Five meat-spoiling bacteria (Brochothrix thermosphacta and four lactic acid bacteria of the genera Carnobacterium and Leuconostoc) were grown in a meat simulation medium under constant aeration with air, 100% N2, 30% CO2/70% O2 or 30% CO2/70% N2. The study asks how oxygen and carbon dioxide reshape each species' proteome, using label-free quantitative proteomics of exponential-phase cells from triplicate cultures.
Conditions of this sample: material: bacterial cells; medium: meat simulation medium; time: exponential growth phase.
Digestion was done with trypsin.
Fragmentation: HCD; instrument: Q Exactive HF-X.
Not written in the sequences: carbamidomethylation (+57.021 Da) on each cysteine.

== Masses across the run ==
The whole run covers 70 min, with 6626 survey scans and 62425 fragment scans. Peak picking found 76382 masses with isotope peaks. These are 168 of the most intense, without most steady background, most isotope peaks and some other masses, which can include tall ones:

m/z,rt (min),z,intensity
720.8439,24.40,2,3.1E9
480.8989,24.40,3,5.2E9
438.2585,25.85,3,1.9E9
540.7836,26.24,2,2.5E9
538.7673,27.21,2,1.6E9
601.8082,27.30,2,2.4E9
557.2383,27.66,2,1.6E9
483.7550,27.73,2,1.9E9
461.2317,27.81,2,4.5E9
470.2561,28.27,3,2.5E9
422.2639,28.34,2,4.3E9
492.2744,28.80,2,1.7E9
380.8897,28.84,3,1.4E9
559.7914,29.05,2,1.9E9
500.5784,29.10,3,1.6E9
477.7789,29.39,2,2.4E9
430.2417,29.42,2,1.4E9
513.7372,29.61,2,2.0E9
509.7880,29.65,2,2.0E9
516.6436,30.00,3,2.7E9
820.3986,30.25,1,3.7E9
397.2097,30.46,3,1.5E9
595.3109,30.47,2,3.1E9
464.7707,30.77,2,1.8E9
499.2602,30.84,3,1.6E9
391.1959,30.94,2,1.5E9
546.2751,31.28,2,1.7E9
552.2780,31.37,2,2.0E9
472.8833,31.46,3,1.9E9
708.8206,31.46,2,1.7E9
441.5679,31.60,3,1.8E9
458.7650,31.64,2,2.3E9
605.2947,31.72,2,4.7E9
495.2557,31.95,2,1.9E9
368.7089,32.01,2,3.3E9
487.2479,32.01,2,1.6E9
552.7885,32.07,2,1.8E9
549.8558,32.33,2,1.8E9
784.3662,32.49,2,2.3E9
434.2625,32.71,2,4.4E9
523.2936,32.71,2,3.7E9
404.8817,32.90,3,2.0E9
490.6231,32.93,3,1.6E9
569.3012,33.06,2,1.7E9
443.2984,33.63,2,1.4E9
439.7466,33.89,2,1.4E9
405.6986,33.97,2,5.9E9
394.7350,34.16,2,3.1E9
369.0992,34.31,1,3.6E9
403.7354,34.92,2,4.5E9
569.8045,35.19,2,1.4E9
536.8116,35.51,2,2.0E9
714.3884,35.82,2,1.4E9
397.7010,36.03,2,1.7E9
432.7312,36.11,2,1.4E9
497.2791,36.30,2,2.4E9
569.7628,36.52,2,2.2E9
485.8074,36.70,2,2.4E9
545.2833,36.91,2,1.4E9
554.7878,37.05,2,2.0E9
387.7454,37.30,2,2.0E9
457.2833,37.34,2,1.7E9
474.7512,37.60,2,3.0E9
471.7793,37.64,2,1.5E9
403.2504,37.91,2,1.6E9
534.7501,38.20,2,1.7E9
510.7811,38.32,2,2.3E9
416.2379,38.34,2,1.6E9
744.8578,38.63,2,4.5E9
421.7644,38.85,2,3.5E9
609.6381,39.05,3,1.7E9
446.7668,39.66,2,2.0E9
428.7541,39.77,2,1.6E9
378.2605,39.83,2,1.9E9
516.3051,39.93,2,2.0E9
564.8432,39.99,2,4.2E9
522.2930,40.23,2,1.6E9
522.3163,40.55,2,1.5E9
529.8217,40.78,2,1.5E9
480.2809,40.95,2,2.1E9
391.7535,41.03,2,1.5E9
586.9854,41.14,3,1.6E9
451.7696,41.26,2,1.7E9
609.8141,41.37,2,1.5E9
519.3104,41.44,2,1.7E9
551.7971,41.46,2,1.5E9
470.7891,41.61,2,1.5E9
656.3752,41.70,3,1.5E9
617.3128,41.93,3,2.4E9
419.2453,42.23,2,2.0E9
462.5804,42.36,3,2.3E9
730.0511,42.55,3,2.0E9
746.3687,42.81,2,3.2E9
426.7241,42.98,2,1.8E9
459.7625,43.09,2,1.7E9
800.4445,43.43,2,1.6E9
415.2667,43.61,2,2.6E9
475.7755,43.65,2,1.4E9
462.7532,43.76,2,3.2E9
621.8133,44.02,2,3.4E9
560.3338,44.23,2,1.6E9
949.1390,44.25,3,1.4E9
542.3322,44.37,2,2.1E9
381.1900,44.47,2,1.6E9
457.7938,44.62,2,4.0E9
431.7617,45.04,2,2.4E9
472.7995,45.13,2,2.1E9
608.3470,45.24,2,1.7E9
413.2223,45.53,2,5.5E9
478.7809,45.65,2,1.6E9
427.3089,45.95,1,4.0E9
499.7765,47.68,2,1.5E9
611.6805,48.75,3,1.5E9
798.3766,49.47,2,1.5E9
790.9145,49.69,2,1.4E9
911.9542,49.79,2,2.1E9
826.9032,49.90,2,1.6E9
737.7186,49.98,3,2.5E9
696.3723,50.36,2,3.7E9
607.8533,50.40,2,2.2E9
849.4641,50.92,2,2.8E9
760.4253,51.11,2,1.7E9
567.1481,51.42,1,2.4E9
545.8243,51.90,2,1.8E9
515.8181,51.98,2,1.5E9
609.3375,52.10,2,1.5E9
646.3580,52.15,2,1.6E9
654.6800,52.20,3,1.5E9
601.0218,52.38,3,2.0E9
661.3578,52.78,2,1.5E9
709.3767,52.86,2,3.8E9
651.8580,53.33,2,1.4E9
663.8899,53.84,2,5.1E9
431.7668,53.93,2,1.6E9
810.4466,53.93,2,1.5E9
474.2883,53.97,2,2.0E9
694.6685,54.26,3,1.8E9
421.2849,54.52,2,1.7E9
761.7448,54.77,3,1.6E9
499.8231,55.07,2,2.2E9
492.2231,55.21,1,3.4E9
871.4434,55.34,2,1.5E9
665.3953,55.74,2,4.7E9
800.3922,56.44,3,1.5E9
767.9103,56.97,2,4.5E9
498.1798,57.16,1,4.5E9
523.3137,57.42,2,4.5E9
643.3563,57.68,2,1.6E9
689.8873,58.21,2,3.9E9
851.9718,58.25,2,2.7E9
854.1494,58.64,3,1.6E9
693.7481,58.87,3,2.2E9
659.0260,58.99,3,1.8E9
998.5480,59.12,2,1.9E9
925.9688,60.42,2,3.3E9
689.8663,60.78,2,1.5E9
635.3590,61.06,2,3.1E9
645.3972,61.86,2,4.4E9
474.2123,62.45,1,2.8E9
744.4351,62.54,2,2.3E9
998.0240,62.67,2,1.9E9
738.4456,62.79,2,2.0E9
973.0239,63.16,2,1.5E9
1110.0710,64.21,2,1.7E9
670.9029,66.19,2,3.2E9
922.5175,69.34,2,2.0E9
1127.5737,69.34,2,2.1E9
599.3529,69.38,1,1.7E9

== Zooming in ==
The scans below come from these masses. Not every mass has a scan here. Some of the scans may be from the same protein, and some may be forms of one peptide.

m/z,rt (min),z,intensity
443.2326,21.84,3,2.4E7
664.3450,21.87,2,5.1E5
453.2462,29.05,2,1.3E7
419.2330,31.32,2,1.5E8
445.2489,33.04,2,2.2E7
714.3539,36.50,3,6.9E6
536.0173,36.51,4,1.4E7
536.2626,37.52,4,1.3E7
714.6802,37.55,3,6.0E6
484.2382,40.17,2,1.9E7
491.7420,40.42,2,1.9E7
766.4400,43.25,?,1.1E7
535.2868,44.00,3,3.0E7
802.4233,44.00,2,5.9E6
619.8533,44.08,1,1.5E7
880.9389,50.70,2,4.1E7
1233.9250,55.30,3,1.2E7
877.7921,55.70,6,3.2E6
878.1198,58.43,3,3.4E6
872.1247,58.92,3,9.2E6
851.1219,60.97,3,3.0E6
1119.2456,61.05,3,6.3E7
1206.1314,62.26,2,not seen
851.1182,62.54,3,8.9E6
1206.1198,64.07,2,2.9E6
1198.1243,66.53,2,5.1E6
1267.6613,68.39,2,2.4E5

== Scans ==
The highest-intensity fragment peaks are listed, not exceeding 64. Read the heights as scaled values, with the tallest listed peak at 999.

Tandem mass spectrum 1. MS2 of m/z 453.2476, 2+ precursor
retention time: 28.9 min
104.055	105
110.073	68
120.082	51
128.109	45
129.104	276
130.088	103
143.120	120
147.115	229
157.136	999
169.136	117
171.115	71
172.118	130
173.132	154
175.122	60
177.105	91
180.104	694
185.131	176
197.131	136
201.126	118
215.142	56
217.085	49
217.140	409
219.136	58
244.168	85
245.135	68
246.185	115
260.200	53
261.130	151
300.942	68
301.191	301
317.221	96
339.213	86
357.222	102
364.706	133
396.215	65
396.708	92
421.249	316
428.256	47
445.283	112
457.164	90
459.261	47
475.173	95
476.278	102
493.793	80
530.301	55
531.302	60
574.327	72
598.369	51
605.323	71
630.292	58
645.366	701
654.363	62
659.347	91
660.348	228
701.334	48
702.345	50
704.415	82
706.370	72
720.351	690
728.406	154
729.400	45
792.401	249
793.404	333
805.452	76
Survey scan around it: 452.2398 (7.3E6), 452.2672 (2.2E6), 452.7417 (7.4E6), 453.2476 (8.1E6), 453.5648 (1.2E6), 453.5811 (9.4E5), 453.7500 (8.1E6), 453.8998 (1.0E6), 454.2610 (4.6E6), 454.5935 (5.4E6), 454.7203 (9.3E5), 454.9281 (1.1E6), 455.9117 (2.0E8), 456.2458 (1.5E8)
Putative IDs:
1. LM(ox)AEQGLK (prob. 0.99)
Ion assignments: 104.055: M immonium, 129.104: y1-H2O, 130.088: y1-NH3, 147.115: y1, 197.131: b2-CH4SO, 260.200: y2, 261.130: b2, 317.221: y3, 364.706: y7-CH4SO(2+), 396.708: y7(2+), 421.249: prec-CH4SO(2+), 428.256: y4-NH3, 445.283: y4, 574.327: y5, 645.366: y6, 728.406: y7-CH4SO, 792.401: y7
Likely also present: MIEASAPGK [z=2] - 245.135: b2, 301.191: y3, 459.261: y5, 530.301: y6, 659.347: y7

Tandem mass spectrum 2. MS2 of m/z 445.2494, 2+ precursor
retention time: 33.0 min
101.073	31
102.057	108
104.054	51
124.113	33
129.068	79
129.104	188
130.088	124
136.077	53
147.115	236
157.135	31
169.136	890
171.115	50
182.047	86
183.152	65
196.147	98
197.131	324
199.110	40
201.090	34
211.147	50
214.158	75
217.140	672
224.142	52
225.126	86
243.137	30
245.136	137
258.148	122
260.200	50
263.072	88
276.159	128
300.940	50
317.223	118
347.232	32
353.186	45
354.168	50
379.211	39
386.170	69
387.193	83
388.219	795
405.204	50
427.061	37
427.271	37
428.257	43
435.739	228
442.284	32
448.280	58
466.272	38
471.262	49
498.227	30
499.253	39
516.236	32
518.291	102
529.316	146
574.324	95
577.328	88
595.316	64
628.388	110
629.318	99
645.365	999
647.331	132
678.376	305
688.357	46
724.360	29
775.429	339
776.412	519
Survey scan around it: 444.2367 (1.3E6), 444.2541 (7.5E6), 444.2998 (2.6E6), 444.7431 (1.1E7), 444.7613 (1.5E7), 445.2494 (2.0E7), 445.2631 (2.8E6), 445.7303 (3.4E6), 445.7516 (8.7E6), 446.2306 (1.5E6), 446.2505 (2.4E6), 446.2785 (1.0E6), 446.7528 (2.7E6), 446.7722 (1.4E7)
Relative to scan 1, the neutral mass is about 16.00 Da lighter. Shared peaks include that scan's y1, y2, y3, y5 and y6. Shifted by that mass: that scan's b2 to 245.136, y7 to 776.412.
Putative IDs:
1. LMAEQGLK (prob. 0.95)
Ion assignments: 101.073: Q immonium, 102.057: E immonium, 104.054: M immonium, 129.104: y1-H2O, 130.088: y1-NH3, 147.115: y1, 217.140: a2, 245.136: b2, 260.200: y2, 317.223: y3, 386.170: internal-AEQG, 427.271: y4-H2O, 428.257: y4-NH3, 574.324: y5, 645.365: y6, 776.412: y7

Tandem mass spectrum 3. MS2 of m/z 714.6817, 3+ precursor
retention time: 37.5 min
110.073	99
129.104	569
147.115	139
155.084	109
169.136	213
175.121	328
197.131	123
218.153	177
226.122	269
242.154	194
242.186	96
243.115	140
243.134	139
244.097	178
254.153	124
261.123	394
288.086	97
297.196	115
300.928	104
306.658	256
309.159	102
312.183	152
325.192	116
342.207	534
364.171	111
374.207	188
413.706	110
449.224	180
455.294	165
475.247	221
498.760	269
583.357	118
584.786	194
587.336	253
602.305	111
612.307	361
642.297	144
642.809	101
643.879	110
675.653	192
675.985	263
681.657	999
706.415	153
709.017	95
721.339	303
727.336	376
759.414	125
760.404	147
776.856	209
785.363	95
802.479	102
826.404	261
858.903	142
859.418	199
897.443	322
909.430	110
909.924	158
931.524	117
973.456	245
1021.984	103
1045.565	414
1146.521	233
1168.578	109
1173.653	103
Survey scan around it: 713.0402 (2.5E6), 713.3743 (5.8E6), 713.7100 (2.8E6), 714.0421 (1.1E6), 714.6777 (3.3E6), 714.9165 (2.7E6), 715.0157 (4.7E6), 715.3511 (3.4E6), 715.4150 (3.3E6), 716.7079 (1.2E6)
Putative IDs:
1. VPGATFQGTN(deam)GDVAVDHYHR (prob. 0.98)
Ion assignments: 110.073: H immonium, 155.084: internal-PG, 169.136: a2, 175.121: y1, 197.131: b2, 226.122: internal-PGA, 254.153: b3, 288.086: internal-N(deam)GD, 297.196: a4, 306.658: y4(2+), 312.183: y2, 325.192: b4, 364.171: y5(2+), 413.706: y6(2+), 449.224: y7(2+), 475.247: y3, 498.760: y8(2+), 584.786: y10(2+), 602.305: internal-PGATFQ, 612.307: y4, 642.297: y11(2+), 681.657: y19(3+), 721.339: y13(2+), 727.336: y5, 776.856: y14-NH3(2+), 785.363: y14(2+), 826.404: y6, 858.903: y15(2+), 897.443: y7, 909.430: y16(2+), 909.924: y16(2+) iso1, 973.456: y18(2+), 1021.984: y19(2+), 1146.521: b12

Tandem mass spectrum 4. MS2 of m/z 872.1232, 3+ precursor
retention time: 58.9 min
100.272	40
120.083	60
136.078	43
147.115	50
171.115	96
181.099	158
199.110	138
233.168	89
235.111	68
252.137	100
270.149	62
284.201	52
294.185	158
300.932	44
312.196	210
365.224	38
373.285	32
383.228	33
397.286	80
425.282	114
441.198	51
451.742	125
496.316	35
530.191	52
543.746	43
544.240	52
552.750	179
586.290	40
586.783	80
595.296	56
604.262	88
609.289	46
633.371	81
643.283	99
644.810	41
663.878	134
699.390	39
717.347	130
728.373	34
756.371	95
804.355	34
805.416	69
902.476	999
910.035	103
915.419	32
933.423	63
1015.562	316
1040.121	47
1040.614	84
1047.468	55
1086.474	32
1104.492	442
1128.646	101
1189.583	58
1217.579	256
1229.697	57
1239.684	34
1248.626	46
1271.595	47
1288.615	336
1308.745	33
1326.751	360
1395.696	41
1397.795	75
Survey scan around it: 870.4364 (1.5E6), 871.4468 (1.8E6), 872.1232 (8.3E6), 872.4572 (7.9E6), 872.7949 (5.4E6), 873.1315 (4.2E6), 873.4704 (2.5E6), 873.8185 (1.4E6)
Putative IDs:
1. ATMHYLSENGIAPTILPGDMELLK (prob. 0.99)
Ion assignments: 136.078: Y immonium, 147.115: y1, 171.115: internal-GI, 181.099: internal-PT-H2O, 199.110: internal-PT, 252.137: internal-APT-H2O, 270.149: internal-APT, 294.185: internal-PTI-H2O, 312.196: internal-PTI, 373.285: y3, 425.282: internal-PTIL, 441.198: b4, 451.742: y8(2+), 543.746: b10-H2O(2+), 544.240: b10-NH3(2+), 552.750: b10(2+), 604.262: b5, 609.289: b11(2+), 633.371: y5, 643.283: internal-PGDMEL, 644.810: b12(2+), 663.878: y12(2+), 717.347: b6, 805.416: y7, 902.476: y8, 915.419: b8-H2O, 933.423: b8, 1015.562: y9, 1047.468: b9, 1086.474: b10-H2O, 1104.492: b10, 1128.646: y10, 1189.583: a11, 1217.579: b11, 1229.697: y11, 1271.595: b12-NH3, 1288.615: b12, 1308.745: y12-H2O, 1326.751: y12, 1397.795: y13

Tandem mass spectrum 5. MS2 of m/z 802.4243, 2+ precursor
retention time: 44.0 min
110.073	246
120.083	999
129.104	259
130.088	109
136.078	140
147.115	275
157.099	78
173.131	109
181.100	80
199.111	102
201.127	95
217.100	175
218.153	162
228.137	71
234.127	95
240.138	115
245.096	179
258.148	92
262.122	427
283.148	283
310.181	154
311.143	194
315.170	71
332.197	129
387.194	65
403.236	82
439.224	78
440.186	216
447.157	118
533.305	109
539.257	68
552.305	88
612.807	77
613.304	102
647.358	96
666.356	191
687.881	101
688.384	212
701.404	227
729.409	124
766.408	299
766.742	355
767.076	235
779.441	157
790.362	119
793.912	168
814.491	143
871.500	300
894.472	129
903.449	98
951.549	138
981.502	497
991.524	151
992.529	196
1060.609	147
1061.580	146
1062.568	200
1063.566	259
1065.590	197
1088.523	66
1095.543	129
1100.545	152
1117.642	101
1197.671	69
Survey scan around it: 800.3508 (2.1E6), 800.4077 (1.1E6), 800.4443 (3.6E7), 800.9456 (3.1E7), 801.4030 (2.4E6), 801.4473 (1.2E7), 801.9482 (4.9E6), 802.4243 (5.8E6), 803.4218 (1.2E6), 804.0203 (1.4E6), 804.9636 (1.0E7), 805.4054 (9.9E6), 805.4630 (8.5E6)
Putative IDs:
1. FYEVNHIANLANAK (prob. 0.99)
Ion assignments: 110.073: H immonium, 120.083: F immonium, 129.104: y1-H2O, 130.088: y1-NH3, 136.078: Y immonium, 147.115: y1, 201.127: y2-NH3, 218.153: y2, 283.148: a2, 311.143: b2, 315.170: y3-NH3, 332.197: y3, 403.236: y4, 440.186: b3, 533.305: y10(2+), 539.257: b4, 647.358: y12(2+), 701.404: y7, 790.362: b6, 793.912: prec-NH3(2+), 814.491: y8, 903.449: b7, 951.549: y9, 1065.590: y10, 1088.523: b9

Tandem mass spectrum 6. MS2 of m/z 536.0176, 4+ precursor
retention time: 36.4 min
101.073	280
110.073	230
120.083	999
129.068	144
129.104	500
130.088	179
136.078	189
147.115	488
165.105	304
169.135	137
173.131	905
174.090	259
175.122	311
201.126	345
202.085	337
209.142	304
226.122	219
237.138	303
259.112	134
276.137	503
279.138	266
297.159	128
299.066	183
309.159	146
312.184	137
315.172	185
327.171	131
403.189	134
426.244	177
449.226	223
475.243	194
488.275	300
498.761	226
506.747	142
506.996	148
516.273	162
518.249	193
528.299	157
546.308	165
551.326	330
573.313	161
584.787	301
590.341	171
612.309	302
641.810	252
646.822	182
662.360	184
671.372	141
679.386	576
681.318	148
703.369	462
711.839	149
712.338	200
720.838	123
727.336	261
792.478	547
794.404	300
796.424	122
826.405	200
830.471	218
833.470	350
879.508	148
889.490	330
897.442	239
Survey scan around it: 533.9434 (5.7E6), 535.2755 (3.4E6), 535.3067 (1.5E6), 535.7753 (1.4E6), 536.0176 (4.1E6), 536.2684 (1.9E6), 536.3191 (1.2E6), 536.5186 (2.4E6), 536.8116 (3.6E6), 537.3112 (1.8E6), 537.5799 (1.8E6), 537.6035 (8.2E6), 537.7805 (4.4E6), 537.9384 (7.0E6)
Against scan 3, this peptide measures about 0.98 Da lighter. Shared peaks include that scan's y3, y4, y5, y6, y7, y7(2+), y8(2+) and y10(2+). Moved by the same mass, divided by the ion's charge: that scan's y11(2+) to 641.810, y13(2+) to 720.838, y19(3+) to 681.318.
Putative IDs:
1. VPGATFQGTNGDVAVDHYHR (prob. 0.99)
Ion assignments: 101.073: Q immonium, 110.073: H immonium, 120.083: F immonium, 136.078: Y immonium, 169.135: a2, 175.122: y1, 226.122: internal-PGA, 276.137: y6(3+), 312.184: y2, 327.171: internal-PGAT, 426.244: b5, 449.226: y7(2+), 475.243: y3, 498.761: y8(2+), 573.313: b6, 584.787: y10(2+), 612.309: y4, 641.810: y11(2+), 681.318: y19(3+), 711.839: y13-H2O(2+), 712.338: y13-NH3(2+), 720.838: y13(2+), 727.336: y5, 826.405: y6, 897.442: y7

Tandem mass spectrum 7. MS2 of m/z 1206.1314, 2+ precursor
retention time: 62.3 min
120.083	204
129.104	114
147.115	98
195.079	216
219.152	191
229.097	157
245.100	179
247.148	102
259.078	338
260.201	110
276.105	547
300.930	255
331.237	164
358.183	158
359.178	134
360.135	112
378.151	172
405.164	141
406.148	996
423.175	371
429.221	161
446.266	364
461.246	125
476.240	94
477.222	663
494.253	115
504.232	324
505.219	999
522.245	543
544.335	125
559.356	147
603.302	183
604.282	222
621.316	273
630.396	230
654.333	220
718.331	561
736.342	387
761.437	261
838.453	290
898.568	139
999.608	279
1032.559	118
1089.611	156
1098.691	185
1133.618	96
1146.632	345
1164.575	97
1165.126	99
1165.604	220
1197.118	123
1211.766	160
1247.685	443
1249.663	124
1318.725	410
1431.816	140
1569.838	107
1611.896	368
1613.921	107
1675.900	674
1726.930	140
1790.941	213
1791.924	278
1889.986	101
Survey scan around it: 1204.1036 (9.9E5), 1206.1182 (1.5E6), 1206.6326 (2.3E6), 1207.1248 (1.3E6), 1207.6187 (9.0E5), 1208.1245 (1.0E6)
Putative IDs:
1. QM(ox)FVVDPM(ox)LATGGSAIMAIDALK (prob. 0.90)
Ion assignments: 120.083: F immonium, 129.104: y1-H2O, 147.115: y1, 219.152: internal-FV-CO, 245.100: internal-PM(ox), 247.148: internal-FV, 259.078: b2-NH3, 260.201: y2, 276.105: b2, 331.237: y3, 358.183: internal-PM(ox)L, 359.178: b3-CH4SO, 405.164: b3-H2O, 406.148: b3-NH3, 423.175: b3, 429.221: internal-PM(ox)LA, 446.266: y4, 461.246: internal-FVVD, 494.253: a4, 504.232: b4-H2O, 505.219: b4-NH3, 522.245: b4, 559.356: y5, 603.302: b5-H2O, 604.282: b5-NH3, 621.316: b5, 630.396: y6, 718.331: b6-H2O, 736.342: b6, 761.437: y7, 838.453: y17(2+), 1089.611: y11, 1146.632: y12, 1197.118: prec-H2O(2+), 1247.685: y13, 1318.725: y14, 1431.816: y15, 1611.896: y17-CH4SO, 1675.900: y17, 1726.930: y18-CH4SO, 1790.941: y18, 1889.986: y19

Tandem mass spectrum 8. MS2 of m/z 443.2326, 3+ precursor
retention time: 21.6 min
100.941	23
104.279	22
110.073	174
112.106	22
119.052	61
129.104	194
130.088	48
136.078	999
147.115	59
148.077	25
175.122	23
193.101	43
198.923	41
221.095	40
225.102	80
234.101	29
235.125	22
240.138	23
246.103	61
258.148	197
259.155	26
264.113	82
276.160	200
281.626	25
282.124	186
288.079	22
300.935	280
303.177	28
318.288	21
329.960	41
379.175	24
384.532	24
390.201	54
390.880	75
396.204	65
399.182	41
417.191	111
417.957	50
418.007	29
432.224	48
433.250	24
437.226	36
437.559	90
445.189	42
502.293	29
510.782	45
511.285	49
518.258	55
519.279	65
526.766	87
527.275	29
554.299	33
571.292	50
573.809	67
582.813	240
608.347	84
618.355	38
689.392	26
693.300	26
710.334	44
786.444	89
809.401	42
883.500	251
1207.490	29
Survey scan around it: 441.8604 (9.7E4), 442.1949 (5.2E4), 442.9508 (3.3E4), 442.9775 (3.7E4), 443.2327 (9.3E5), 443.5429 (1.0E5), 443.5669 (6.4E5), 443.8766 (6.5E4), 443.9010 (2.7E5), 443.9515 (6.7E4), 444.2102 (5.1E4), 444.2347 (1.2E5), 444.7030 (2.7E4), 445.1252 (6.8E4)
Putative IDs:
1. YGSHPPAVKDEK (prob. 0.99)
Ion assignments: 110.073: H immonium, 129.104: y1-H2O, 130.088: y1-NH3, 136.078: Y immonium, 147.115: y1, 193.101: a2, 221.095: b2, 225.102: internal-SH, 258.148: y2-H2O, 264.113: internal-GSH-H2O, 276.160: y2, 282.124: internal-GSH, 379.175: internal-GSHP, 396.204: b8-H2O(2+), 417.191: a4, 433.250: y8-H2O(2+), 437.226: prec-H2O(3+), 437.559: prec-NH3(3+), 445.189: b4, 510.782: y9(2+), 511.285: y9(2+) iso1, 518.258: b10-NH3(2+), 519.279: y4, 526.766: b10(2+), 554.299: y10(2+), 573.809: y11-H2O(2+), 582.813: y11(2+), 608.347: internal-PPAVKD, 618.355: y5, 689.392: y6, 710.334: b7, 786.444: y7, 809.401: b8, 883.500: y8

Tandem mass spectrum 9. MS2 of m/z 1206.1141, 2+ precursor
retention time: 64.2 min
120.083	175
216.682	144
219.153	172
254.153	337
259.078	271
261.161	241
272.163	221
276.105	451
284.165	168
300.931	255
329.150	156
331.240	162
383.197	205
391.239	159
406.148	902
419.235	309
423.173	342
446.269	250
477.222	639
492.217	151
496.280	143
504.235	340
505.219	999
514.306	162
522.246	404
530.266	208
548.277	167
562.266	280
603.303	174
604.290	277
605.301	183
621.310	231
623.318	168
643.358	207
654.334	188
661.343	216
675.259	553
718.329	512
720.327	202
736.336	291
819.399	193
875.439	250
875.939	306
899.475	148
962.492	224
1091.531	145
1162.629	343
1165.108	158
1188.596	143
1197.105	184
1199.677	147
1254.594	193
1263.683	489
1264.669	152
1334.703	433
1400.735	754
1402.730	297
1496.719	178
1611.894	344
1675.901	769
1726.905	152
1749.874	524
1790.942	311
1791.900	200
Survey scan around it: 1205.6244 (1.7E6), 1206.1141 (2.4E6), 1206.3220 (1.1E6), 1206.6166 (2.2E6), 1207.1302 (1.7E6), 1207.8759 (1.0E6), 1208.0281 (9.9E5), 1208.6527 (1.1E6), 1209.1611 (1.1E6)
Same precursor as scan 7, but 2 min later. A modification may sit on another residue here, which would move the fragments between the two sites. The peaks in common include that scan's b3, b4, b5, b6, y3, y4, y17 and y18.
Putative IDs:
1. QM(ox)FVVDPMLATGGSAIM(ox)AIDALK (prob. 0.90)
Ion assignments: 120.083: F immonium, 254.153: internal-SAI-H2O, 259.078: b2-NH3, 272.163: internal-SAI, 276.105: b2, 331.240: y3, 406.148: b3-NH3, 423.173: b3, 446.269: y4, 504.235: b4-H2O, 505.219: b4-NH3, 522.246: b4, 603.303: b5-H2O, 604.290: b5-NH3, 621.310: b5, 718.329: b6-H2O, 736.336: b6, 1162.629: y12, 1197.105: prec-H2O(2+), 1199.677: y13-CH4SO, 1263.683: y13, 1334.703: y14, 1611.894: y17-CH4SO, 1675.901: y17, 1790.942: y18

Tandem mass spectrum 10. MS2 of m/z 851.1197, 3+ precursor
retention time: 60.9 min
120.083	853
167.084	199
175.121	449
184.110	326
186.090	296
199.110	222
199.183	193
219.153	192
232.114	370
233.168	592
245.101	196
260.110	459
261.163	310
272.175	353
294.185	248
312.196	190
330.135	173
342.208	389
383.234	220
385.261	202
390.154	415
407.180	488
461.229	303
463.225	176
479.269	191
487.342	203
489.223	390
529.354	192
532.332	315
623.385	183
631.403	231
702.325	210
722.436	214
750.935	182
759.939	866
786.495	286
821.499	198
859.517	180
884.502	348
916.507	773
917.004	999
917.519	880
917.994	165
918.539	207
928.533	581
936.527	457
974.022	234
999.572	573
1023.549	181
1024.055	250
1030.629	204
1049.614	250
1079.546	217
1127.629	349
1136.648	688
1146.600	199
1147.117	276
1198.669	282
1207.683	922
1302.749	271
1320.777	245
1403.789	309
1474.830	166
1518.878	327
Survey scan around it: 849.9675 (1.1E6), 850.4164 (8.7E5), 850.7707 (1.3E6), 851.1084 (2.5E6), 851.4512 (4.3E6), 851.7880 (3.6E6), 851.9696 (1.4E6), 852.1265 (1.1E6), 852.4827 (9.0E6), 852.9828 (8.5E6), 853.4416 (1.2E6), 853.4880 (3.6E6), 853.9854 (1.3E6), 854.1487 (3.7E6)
Compared with scan 9, the neutral mass is about 140.12 Da heavier. Moved by the same mass: that scan's y12 to 1302.749 (y13 here), y13 to 1403.789 (y14 here), y14 to 1474.830 (y15 here).
Putative IDs:
1. QMFVVDPM(ox)LATGGSAIMAIDALKR (prob. 0.90)
Ion assignments: 120.083: F immonium, 175.121: y1, 232.114: a2, 260.110: b2, 390.154: b3-NH3, 407.180: b3, 487.342: y4, 489.223: b4-NH3, 786.495: y7, 884.502: y18-CH4SO(2+), 916.507: y18(2+), 917.004: y18(2+) iso1, 974.022: y19(2+), 1023.549: y20(2+), 1024.055: y20(2+) iso1, 1030.629: y9, 1302.749: y13, 1403.789: y14, 1474.830: y15
Likely also present: LLDYAQAGDNIGALLR [z=2] - 342.208: b3, 529.354: y5, 928.533: y9, 999.572: y10, 1127.629: y11, 1198.669: y12

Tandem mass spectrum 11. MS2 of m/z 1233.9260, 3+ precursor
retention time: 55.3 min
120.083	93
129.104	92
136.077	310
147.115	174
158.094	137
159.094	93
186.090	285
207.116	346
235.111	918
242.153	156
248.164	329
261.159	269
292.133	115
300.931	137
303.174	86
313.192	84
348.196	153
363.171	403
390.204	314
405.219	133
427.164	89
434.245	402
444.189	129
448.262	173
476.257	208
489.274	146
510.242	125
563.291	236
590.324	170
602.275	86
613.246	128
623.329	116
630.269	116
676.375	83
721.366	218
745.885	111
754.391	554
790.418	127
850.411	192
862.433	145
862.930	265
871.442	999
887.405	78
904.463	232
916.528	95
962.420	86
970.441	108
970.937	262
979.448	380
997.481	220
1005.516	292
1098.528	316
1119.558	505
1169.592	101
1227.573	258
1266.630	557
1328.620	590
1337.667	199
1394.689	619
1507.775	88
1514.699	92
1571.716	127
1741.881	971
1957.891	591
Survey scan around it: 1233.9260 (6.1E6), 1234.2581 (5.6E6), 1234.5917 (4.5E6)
Putative IDs: unidentified

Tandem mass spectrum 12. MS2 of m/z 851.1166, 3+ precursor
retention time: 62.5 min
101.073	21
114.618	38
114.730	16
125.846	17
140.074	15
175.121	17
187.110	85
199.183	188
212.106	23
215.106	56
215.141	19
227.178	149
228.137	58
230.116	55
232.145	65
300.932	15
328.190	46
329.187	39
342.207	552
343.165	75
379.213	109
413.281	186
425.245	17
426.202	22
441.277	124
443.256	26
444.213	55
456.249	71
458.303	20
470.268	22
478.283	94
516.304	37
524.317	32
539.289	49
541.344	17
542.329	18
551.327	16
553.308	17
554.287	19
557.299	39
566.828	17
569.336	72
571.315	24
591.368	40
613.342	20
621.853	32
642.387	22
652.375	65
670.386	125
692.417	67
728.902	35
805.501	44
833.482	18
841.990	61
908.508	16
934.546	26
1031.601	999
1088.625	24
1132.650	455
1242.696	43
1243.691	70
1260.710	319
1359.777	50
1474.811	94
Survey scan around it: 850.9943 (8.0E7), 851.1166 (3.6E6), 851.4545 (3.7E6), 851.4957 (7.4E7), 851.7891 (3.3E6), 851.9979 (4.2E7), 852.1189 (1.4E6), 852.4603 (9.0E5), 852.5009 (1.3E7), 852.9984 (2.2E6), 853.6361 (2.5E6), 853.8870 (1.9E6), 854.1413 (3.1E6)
Putative IDs:
1. QM(ox)FVVDPMLATGGSAIMAIDALKR (prob. 0.45)
2. QMFVVDPM(ox)LATGGSAIMAIDALKR (prob. 0.10)
Ion assignments, assuming the first: 101.073: a1, 175.121: y1, 542.329: y10-H2O(2+), 551.327: y10(2+), 728.902: y15-H2O(2+), 908.508: y18(2+), 1474.811: y15

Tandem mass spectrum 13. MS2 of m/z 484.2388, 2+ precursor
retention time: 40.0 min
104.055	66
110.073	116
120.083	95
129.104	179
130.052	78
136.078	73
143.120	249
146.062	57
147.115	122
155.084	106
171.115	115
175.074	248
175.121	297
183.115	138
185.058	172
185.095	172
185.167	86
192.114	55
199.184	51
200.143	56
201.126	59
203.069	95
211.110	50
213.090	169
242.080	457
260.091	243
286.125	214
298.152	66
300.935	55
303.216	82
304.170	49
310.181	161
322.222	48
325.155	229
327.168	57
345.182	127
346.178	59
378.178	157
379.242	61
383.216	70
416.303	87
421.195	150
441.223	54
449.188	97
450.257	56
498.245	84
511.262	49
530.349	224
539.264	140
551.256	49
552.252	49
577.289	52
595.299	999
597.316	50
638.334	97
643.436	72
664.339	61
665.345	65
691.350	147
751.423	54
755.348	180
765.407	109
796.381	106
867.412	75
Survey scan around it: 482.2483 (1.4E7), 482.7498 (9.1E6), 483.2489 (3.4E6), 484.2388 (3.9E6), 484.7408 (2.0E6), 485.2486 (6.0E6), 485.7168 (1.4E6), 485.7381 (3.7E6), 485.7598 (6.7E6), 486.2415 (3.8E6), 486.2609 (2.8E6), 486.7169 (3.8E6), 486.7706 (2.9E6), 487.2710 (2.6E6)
Putative IDs:
1. DSGIPGMYK (prob. 0.99)
Ion assignments: 104.055: M immonium, 129.104: y1-H2O, 136.078: Y immonium, 147.115: y1, 175.074: a2, 185.058: b2-H2O, 203.069: b2, 242.080: b3-H2O, 260.091: b3, 286.125: internal-PGM, 298.152: y5(2+), 310.181: y2, 346.178: y6-NH3(2+), 441.223: y3, 498.245: y4, 595.299: y5, 765.407: y7

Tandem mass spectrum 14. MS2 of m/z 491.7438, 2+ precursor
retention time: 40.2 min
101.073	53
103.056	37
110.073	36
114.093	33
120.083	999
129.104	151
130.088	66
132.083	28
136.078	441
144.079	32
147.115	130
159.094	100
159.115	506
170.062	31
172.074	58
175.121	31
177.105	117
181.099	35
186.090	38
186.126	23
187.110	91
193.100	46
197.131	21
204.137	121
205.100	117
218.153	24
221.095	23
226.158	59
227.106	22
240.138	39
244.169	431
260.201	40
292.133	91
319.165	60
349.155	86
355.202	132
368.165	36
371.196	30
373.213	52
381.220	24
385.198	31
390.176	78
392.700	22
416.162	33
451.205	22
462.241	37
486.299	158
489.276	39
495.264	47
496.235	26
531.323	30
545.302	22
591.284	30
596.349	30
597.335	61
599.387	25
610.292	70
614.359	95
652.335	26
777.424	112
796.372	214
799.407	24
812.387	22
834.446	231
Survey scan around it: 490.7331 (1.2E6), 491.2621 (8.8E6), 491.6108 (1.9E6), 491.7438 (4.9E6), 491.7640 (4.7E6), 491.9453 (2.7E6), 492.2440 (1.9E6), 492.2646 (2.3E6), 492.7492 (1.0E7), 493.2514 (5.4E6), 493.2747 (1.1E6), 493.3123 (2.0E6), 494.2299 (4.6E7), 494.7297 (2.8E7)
Putative IDs:
1. SVWDNYAK (prob. 0.99)
Ion assignments: 129.104: y1-H2O, 130.088: y1-NH3, 136.078: Y immonium, 147.115: y1, 159.094: W immonium, 159.115: a2, 187.110: b2, 218.153: y2, 349.155: internal-NYA, 381.220: y3, 390.176: y6-NH3(2+), 416.162: internal-WDN, 495.264: y4, 610.292: y5, 796.372: y6
Likely also present: FGYQIEPK [z=2] - 205.100: b2, 244.169: y2, 368.165: b3, 373.213: y3, 486.299: y4, 614.359: y5, 777.424: y6, 834.446: y7

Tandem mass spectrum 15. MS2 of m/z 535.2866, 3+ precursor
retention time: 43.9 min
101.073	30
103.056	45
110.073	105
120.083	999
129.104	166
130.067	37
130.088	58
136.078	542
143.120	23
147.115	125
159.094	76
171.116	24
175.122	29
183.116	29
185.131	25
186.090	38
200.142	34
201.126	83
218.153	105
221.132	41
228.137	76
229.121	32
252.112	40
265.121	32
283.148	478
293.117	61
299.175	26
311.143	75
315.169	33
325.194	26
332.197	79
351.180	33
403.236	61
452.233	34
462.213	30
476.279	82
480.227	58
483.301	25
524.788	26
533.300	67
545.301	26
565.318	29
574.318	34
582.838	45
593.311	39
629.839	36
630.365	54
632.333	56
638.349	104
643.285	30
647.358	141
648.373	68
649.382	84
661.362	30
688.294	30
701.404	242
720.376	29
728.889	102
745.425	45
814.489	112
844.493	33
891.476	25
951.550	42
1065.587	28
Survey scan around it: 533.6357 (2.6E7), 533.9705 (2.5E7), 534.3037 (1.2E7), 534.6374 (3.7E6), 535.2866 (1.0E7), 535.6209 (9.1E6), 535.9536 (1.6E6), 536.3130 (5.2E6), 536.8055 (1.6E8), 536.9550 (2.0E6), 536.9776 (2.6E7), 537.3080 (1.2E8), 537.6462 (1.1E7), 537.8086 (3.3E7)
The same neutral mass as scan 5, at another charge and at about the same time. The peaks in common include that scan's y3, y4, y7, y8, y9, y10, y10(2+) and y12(2+).
Putative IDs:
1. FYEVNHIANLANAK (prob. 0.99)
Ion assignments: 110.073: H immonium, 120.083: F immonium, 129.104: y1-H2O, 130.088: y1-NH3, 136.078: Y immonium, 147.115: y1, 185.131: internal-IA, 186.090: internal-AN, 200.142: y2-H2O, 201.126: y2-NH3, 218.153: y2, 228.137: internal-NL, 229.121: internal-EV, 252.112: internal-NH, 265.121: internal-YE-CO, 283.148: a2, 293.117: internal-YE, 299.175: internal-IAN, 311.143: b2, 315.169: y3-NH3, 332.197: y3, 351.180: internal-VNH, 403.236: y4, 452.233: b7(2+), 476.279: y9(2+), 480.227: internal-EVNH, 524.788: y10-NH3(2+), 533.300: y10(2+), 574.318: y11-NH3(2+), 582.838: y11(2+), 630.365: y6, 638.349: y12-H2O(2+), 647.358: y12(2+), 701.404: y7, 720.376: y13-NH3(2+), 728.889: y13(2+), 814.489: y8, 951.550: y9, 1065.587: y10

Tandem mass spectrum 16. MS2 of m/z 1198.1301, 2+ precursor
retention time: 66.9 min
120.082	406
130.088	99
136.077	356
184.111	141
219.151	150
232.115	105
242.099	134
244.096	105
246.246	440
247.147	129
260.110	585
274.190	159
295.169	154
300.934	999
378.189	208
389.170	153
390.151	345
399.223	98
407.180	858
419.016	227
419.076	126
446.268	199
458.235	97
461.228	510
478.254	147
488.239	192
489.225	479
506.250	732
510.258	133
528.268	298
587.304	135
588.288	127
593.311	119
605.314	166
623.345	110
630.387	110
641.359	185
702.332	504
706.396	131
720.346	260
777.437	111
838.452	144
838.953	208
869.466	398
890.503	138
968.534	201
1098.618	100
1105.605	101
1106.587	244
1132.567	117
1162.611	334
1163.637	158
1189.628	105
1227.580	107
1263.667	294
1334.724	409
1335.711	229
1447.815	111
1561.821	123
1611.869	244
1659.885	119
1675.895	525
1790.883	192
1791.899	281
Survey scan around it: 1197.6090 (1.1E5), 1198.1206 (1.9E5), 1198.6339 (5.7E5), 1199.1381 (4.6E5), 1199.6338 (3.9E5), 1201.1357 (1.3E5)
Compared with scan 9, the neutral mass is about 15.97 Da lighter. Shared peaks include that scan's y4, y12, y13, y14 and y17.
Putative IDs:
1. QMFVVDPMLATGGSAIM(ox)AIDALK (prob. 0.90)
Ion assignments: 120.082: F immonium, 130.088: y1-NH3, 219.151: internal-FV-CO, 232.115: a2, 242.099: b2-H2O, 247.147: internal-FV, 260.110: b2, 378.189: internal-MFV, 389.170: b3-H2O, 390.151: b3-NH3, 407.180: b3, 446.268: y4, 478.254: a4, 488.239: b4-H2O, 489.225: b4-NH3, 506.250: b4, 587.304: b5-H2O, 588.288: b5-NH3, 605.314: b5, 623.345: y13-H2O(2+), 630.387: y6, 702.332: b6-H2O, 720.346: b6, 777.437: y7, 838.452: y17(2+), 838.953: y17(2+) iso1, 890.503: y8, 1105.605: y11, 1132.567: b10, 1162.611: y12, 1189.628: prec-NH3(2+), 1263.667: y13, 1334.724: y14, 1447.815: y15, 1561.821: y16-NH3, 1675.895: y17

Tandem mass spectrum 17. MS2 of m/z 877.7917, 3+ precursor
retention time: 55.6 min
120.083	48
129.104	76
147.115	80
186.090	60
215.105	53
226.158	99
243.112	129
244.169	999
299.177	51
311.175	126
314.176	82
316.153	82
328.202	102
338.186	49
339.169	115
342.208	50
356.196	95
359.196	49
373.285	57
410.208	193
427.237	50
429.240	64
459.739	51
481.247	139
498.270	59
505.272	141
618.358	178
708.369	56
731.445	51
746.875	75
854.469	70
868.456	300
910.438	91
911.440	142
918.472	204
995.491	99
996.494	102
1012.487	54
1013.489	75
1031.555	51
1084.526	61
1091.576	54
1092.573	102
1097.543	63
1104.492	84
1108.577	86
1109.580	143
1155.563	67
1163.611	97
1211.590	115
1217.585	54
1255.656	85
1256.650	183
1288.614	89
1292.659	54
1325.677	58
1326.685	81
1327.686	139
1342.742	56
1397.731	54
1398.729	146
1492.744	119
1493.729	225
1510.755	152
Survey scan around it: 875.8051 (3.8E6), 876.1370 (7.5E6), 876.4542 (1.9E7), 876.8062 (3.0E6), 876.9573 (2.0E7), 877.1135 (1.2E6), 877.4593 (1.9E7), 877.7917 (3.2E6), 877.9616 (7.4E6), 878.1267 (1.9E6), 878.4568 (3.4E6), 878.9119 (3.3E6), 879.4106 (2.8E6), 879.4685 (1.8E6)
Putative IDs:
1. ATMHYLSENGIAPTILPGDM(ox)ELLK picked at isotope +1 (prob. 0.75)
2. ATMHYLSENGIAPTILP(ox)GDMELLK picked at isotope +1 (prob. 0.15)
Ion assignments, assuming the first: 129.104: y1-H2O, 147.115: y1, 373.285: y3, 459.739: y8(2+), 854.469: y8-CH4SO, 918.472: y8, 1031.555: y9, 1104.492: b10, 1217.585: b11, 1288.614: b12, 1342.742: y12

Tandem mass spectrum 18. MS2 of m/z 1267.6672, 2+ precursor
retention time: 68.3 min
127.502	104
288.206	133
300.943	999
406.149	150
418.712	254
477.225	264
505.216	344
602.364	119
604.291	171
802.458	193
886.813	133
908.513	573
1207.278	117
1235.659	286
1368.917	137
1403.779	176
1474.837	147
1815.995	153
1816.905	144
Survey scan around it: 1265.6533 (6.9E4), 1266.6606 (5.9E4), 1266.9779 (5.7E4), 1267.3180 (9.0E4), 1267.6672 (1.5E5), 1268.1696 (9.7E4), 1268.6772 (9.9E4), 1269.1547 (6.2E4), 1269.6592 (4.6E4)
Putative IDs:
1. Q(-nh3)M(ox)FVVDPMLATGGSAIMAIDALKR (prob. 0.40)
Ion assignments: 406.149: b3, 505.216: b4, 602.364: y5, 604.291: b5, 908.513: y18(2+), 1235.659: prec-CH4SO(2+), 1403.779: y14, 1474.837: y15, 1815.995: y18

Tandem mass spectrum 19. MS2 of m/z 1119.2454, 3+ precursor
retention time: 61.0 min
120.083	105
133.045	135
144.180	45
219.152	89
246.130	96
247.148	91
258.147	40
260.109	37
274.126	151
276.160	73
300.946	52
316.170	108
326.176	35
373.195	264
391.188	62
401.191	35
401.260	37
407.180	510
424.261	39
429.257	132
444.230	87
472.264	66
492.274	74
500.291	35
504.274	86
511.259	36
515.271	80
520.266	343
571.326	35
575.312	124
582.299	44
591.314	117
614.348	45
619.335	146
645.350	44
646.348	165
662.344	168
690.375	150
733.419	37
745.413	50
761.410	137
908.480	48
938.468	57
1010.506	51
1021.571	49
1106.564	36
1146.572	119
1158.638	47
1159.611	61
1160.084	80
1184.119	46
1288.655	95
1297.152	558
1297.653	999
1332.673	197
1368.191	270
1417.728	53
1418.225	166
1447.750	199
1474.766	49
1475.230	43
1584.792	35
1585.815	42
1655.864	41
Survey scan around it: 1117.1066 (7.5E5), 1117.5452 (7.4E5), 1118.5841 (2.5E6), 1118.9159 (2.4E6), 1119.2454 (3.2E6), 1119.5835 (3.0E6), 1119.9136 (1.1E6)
Putative IDs:
1. FVCLVAAPEGVQALQDAHPDVDIYVAALDEK picked at isotope +2 (prob. 0.98)
Ion assignments: 120.083: F immonium, 133.045: C(cam) immonium, 219.152: a2, 246.130: internal-CL-CO, 247.148: b2, 258.147: y2-H2O, 260.109: internal-VC, 274.126: internal-CL, 276.160: y2, 373.195: internal-VCL, 391.188: y3, 407.180: b3, 444.230: internal-CLVA, 472.264: internal-VCLV, 504.274: y4, 511.259: internal-PEGVQ, 520.266: b4, 575.312: y5, 582.299: internal-PEGVQA, 619.335: b5, 646.348: y6, 690.375: b6, 733.419: a7, 745.413: y7, 761.410: b7, 908.480: y8, 1021.571: y9, 1184.119: y22(2+), 1288.655: y24-NH3(2+), 1297.152: y24(2+), 1297.653: y24(2+) iso1, 1332.673: y25(2+), 1368.191: y26(2+), 1417.728: y27(2+), 1418.225: y27(2+) iso1, 1447.750: y13, 1584.792: y14, 1655.864: y15

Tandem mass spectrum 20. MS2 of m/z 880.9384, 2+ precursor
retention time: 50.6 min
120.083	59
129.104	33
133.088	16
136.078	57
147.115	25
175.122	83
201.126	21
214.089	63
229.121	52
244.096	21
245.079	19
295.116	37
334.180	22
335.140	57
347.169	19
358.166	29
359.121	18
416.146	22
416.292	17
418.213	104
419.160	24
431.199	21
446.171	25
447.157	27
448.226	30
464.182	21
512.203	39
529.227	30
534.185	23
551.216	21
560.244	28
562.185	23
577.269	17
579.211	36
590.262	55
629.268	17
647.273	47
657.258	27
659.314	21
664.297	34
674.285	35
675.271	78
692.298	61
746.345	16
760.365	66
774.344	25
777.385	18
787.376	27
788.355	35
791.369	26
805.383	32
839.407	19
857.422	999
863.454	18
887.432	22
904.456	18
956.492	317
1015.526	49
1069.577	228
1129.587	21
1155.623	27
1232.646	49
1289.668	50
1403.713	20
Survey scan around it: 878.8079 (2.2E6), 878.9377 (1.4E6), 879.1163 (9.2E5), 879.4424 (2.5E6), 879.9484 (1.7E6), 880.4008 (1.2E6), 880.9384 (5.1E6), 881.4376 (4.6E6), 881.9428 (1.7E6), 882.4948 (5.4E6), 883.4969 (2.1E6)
Putative IDs:
1. LDENGYIVPGLGDAGDR (prob. 0.99)
Ion assignments: 136.078: Y immonium, 175.122: y1, 201.126: a2, 229.121: b2, 244.096: internal-EN, 245.079: internal-DE, 334.180: internal-GYI, 335.140: internal-NGY, 347.169: y3, 358.166: b3, 359.121: internal-DEN, 416.146: internal-DENG, 418.213: y4, 448.226: internal-NGYI, 464.182: internal-ENGY, 512.203: b5-NH3, 529.227: b5, 590.262: y6, 674.285: b6-H2O, 675.271: b6-NH3, 692.298: b6, 760.365: y8, 777.385: a7, 787.376: b7-H2O, 788.355: b7-NH3, 805.383: b7, 839.407: y9-H2O, 857.422: y9, 887.432: b8-NH3, 904.456: b8, 956.492: y10, 1069.577: y11, 1232.646: y12, 1289.668: y13, 1403.713: y14

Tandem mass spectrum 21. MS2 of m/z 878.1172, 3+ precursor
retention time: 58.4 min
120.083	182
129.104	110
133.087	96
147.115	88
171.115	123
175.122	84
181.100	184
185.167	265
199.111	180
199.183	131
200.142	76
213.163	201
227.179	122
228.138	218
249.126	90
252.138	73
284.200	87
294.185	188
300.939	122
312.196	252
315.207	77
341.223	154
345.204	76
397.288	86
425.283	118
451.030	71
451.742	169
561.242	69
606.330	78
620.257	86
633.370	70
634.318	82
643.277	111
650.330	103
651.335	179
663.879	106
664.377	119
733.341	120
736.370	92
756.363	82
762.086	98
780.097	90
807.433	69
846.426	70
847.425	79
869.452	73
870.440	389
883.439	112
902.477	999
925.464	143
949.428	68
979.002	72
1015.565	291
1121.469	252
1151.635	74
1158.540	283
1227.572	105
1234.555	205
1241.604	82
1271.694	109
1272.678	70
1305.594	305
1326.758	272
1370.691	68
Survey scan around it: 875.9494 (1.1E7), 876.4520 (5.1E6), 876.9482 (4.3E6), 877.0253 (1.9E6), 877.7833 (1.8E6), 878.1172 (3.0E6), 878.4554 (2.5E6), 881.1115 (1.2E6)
Putative IDs:
1. ATM(ox)HYLSEN(deam)GIAPTILPGDMELLK picked at isotope +1 (prob. 0.90)
Ion assignments: 129.104: y1-H2O, 147.115: y1, 294.185: internal-PTI-H2O, 312.196: internal-PTI, 425.283: internal-PTIL, 451.742: y8(2+), 561.242: b10(2+), 620.257: b5, 633.370: y5, 663.879: y12(2+), 664.377: y12(2+) iso1, 733.341: b6, 902.477: y8, 949.428: b8, 1015.565: y9, 1121.469: b10, 1234.555: b11, 1241.604: b12-CH4SO, 1305.594: b12, 1326.758: y12

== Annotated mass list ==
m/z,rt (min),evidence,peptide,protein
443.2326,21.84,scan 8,YGSHPPAVKDEK,Glycoside hydrolase family 1 protein (A0AAW9JXT4)
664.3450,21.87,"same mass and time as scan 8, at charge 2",YGSHPPAVKDEK,Glycoside hydrolase family 1 protein (A0AAW9JXT4)
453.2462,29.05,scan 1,LM(ox)AEQGLK,Glycoside hydrolase family 1 protein (A0AAW9JXT4)
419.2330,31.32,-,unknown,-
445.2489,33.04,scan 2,LMAEQGLK,Glycoside hydrolase family 1 protein (A0AAW9JXT4)
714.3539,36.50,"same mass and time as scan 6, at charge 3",VPGATFQGTNGDVAVDHYHR,Glycoside hydrolase family 1 protein (A0AAW9JXT4)
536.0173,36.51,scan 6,VPGATFQGTNGDVAVDHYHR,Glycoside hydrolase family 1 protein (A0AAW9JXT4)
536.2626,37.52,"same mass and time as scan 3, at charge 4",VPGATFQGTN(deam)GDVAVDHYHR,Glycoside hydrolase family 1 protein (A0AAW9JXT4)
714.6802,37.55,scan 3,VPGATFQGTN(deam)GDVAVDHYHR,Glycoside hydrolase family 1 protein (A0AAW9JXT4)
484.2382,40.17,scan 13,DSGIPGMYK,Glycoside hydrolase family 1 protein (A0AAW9JXT4)
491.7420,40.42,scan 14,SVWDNYAK,Glycoside hydrolase family 1 protein (A0AAW9JXT4)
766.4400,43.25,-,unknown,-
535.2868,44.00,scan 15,FYEVNHIANLANAK,Glycoside hydrolase family 1 protein (A0AAW9JXT4)
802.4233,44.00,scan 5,FYEVNHIANLANAK,Glycoside hydrolase family 1 protein (A0AAW9JXT4)
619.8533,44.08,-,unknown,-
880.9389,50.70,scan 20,LDENGYIVPGLGDAGDR,upp
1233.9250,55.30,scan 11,unknown,-
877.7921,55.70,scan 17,ATMHYLSENGIAPTILPGDM(ox)ELLK picked at isotope +1 (site uncertain),Glycoside hydrolase family 1 protein (A0AAW9JXT4)
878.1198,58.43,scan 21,ATM(ox)HYLSEN(deam)GIAPTILPGDMELLK picked at isotope +1,Glycoside hydrolase family 1 protein (A0AAW9JXT4)
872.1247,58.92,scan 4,ATMHYLSENGIAPTILPGDMELLK,Glycoside hydrolase family 1 protein (A0AAW9JXT4)
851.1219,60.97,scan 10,QMFVVDPM(ox)LATGGSAIMAIDALKR,upp
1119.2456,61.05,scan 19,FVCLVAAPEGVQALQDAHPDVDIYVAALDEK picked at isotope +2,upp
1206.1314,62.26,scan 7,QM(ox)FVVDPM(ox)LATGGSAIMAIDALK,upp
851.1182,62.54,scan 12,QM(ox)FVVDPMLATGGSAIMAIDALKR (only a guess),"upp, if the peptide is right"
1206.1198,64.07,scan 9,QM(ox)FVVDPMLATGGSAIM(ox)AIDALK,upp
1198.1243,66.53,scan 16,QMFVVDPMLATGGSAIM(ox)AIDALK,upp
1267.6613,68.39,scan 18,Q(-nh3)M(ox)FVVDPMLATGGSAIMAIDALKR (only a guess),"upp, if the peptide is right"

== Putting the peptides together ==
- Scans 1, 2, 3, 4, 5, 6, 8, 13, 14, 15, 17 and 21: 7 peptides of Glycoside hydrolase family 1 protein (RAK27_02390, A0AAW9JXT4). These scans cover residues 36-63, 70-77, 181-192, 194-207, 267-290 and 332-340 of its 480 residues.
- Scans 7, 9, 10, 16, 19 and 20: 4 peptides of Uracil phosphoribosyltransferase (upp, A0AAW9K1K4). These scans cover residues 126-149 and 157-204 of its 209 residues. Scans 12 and 18 may belong here too.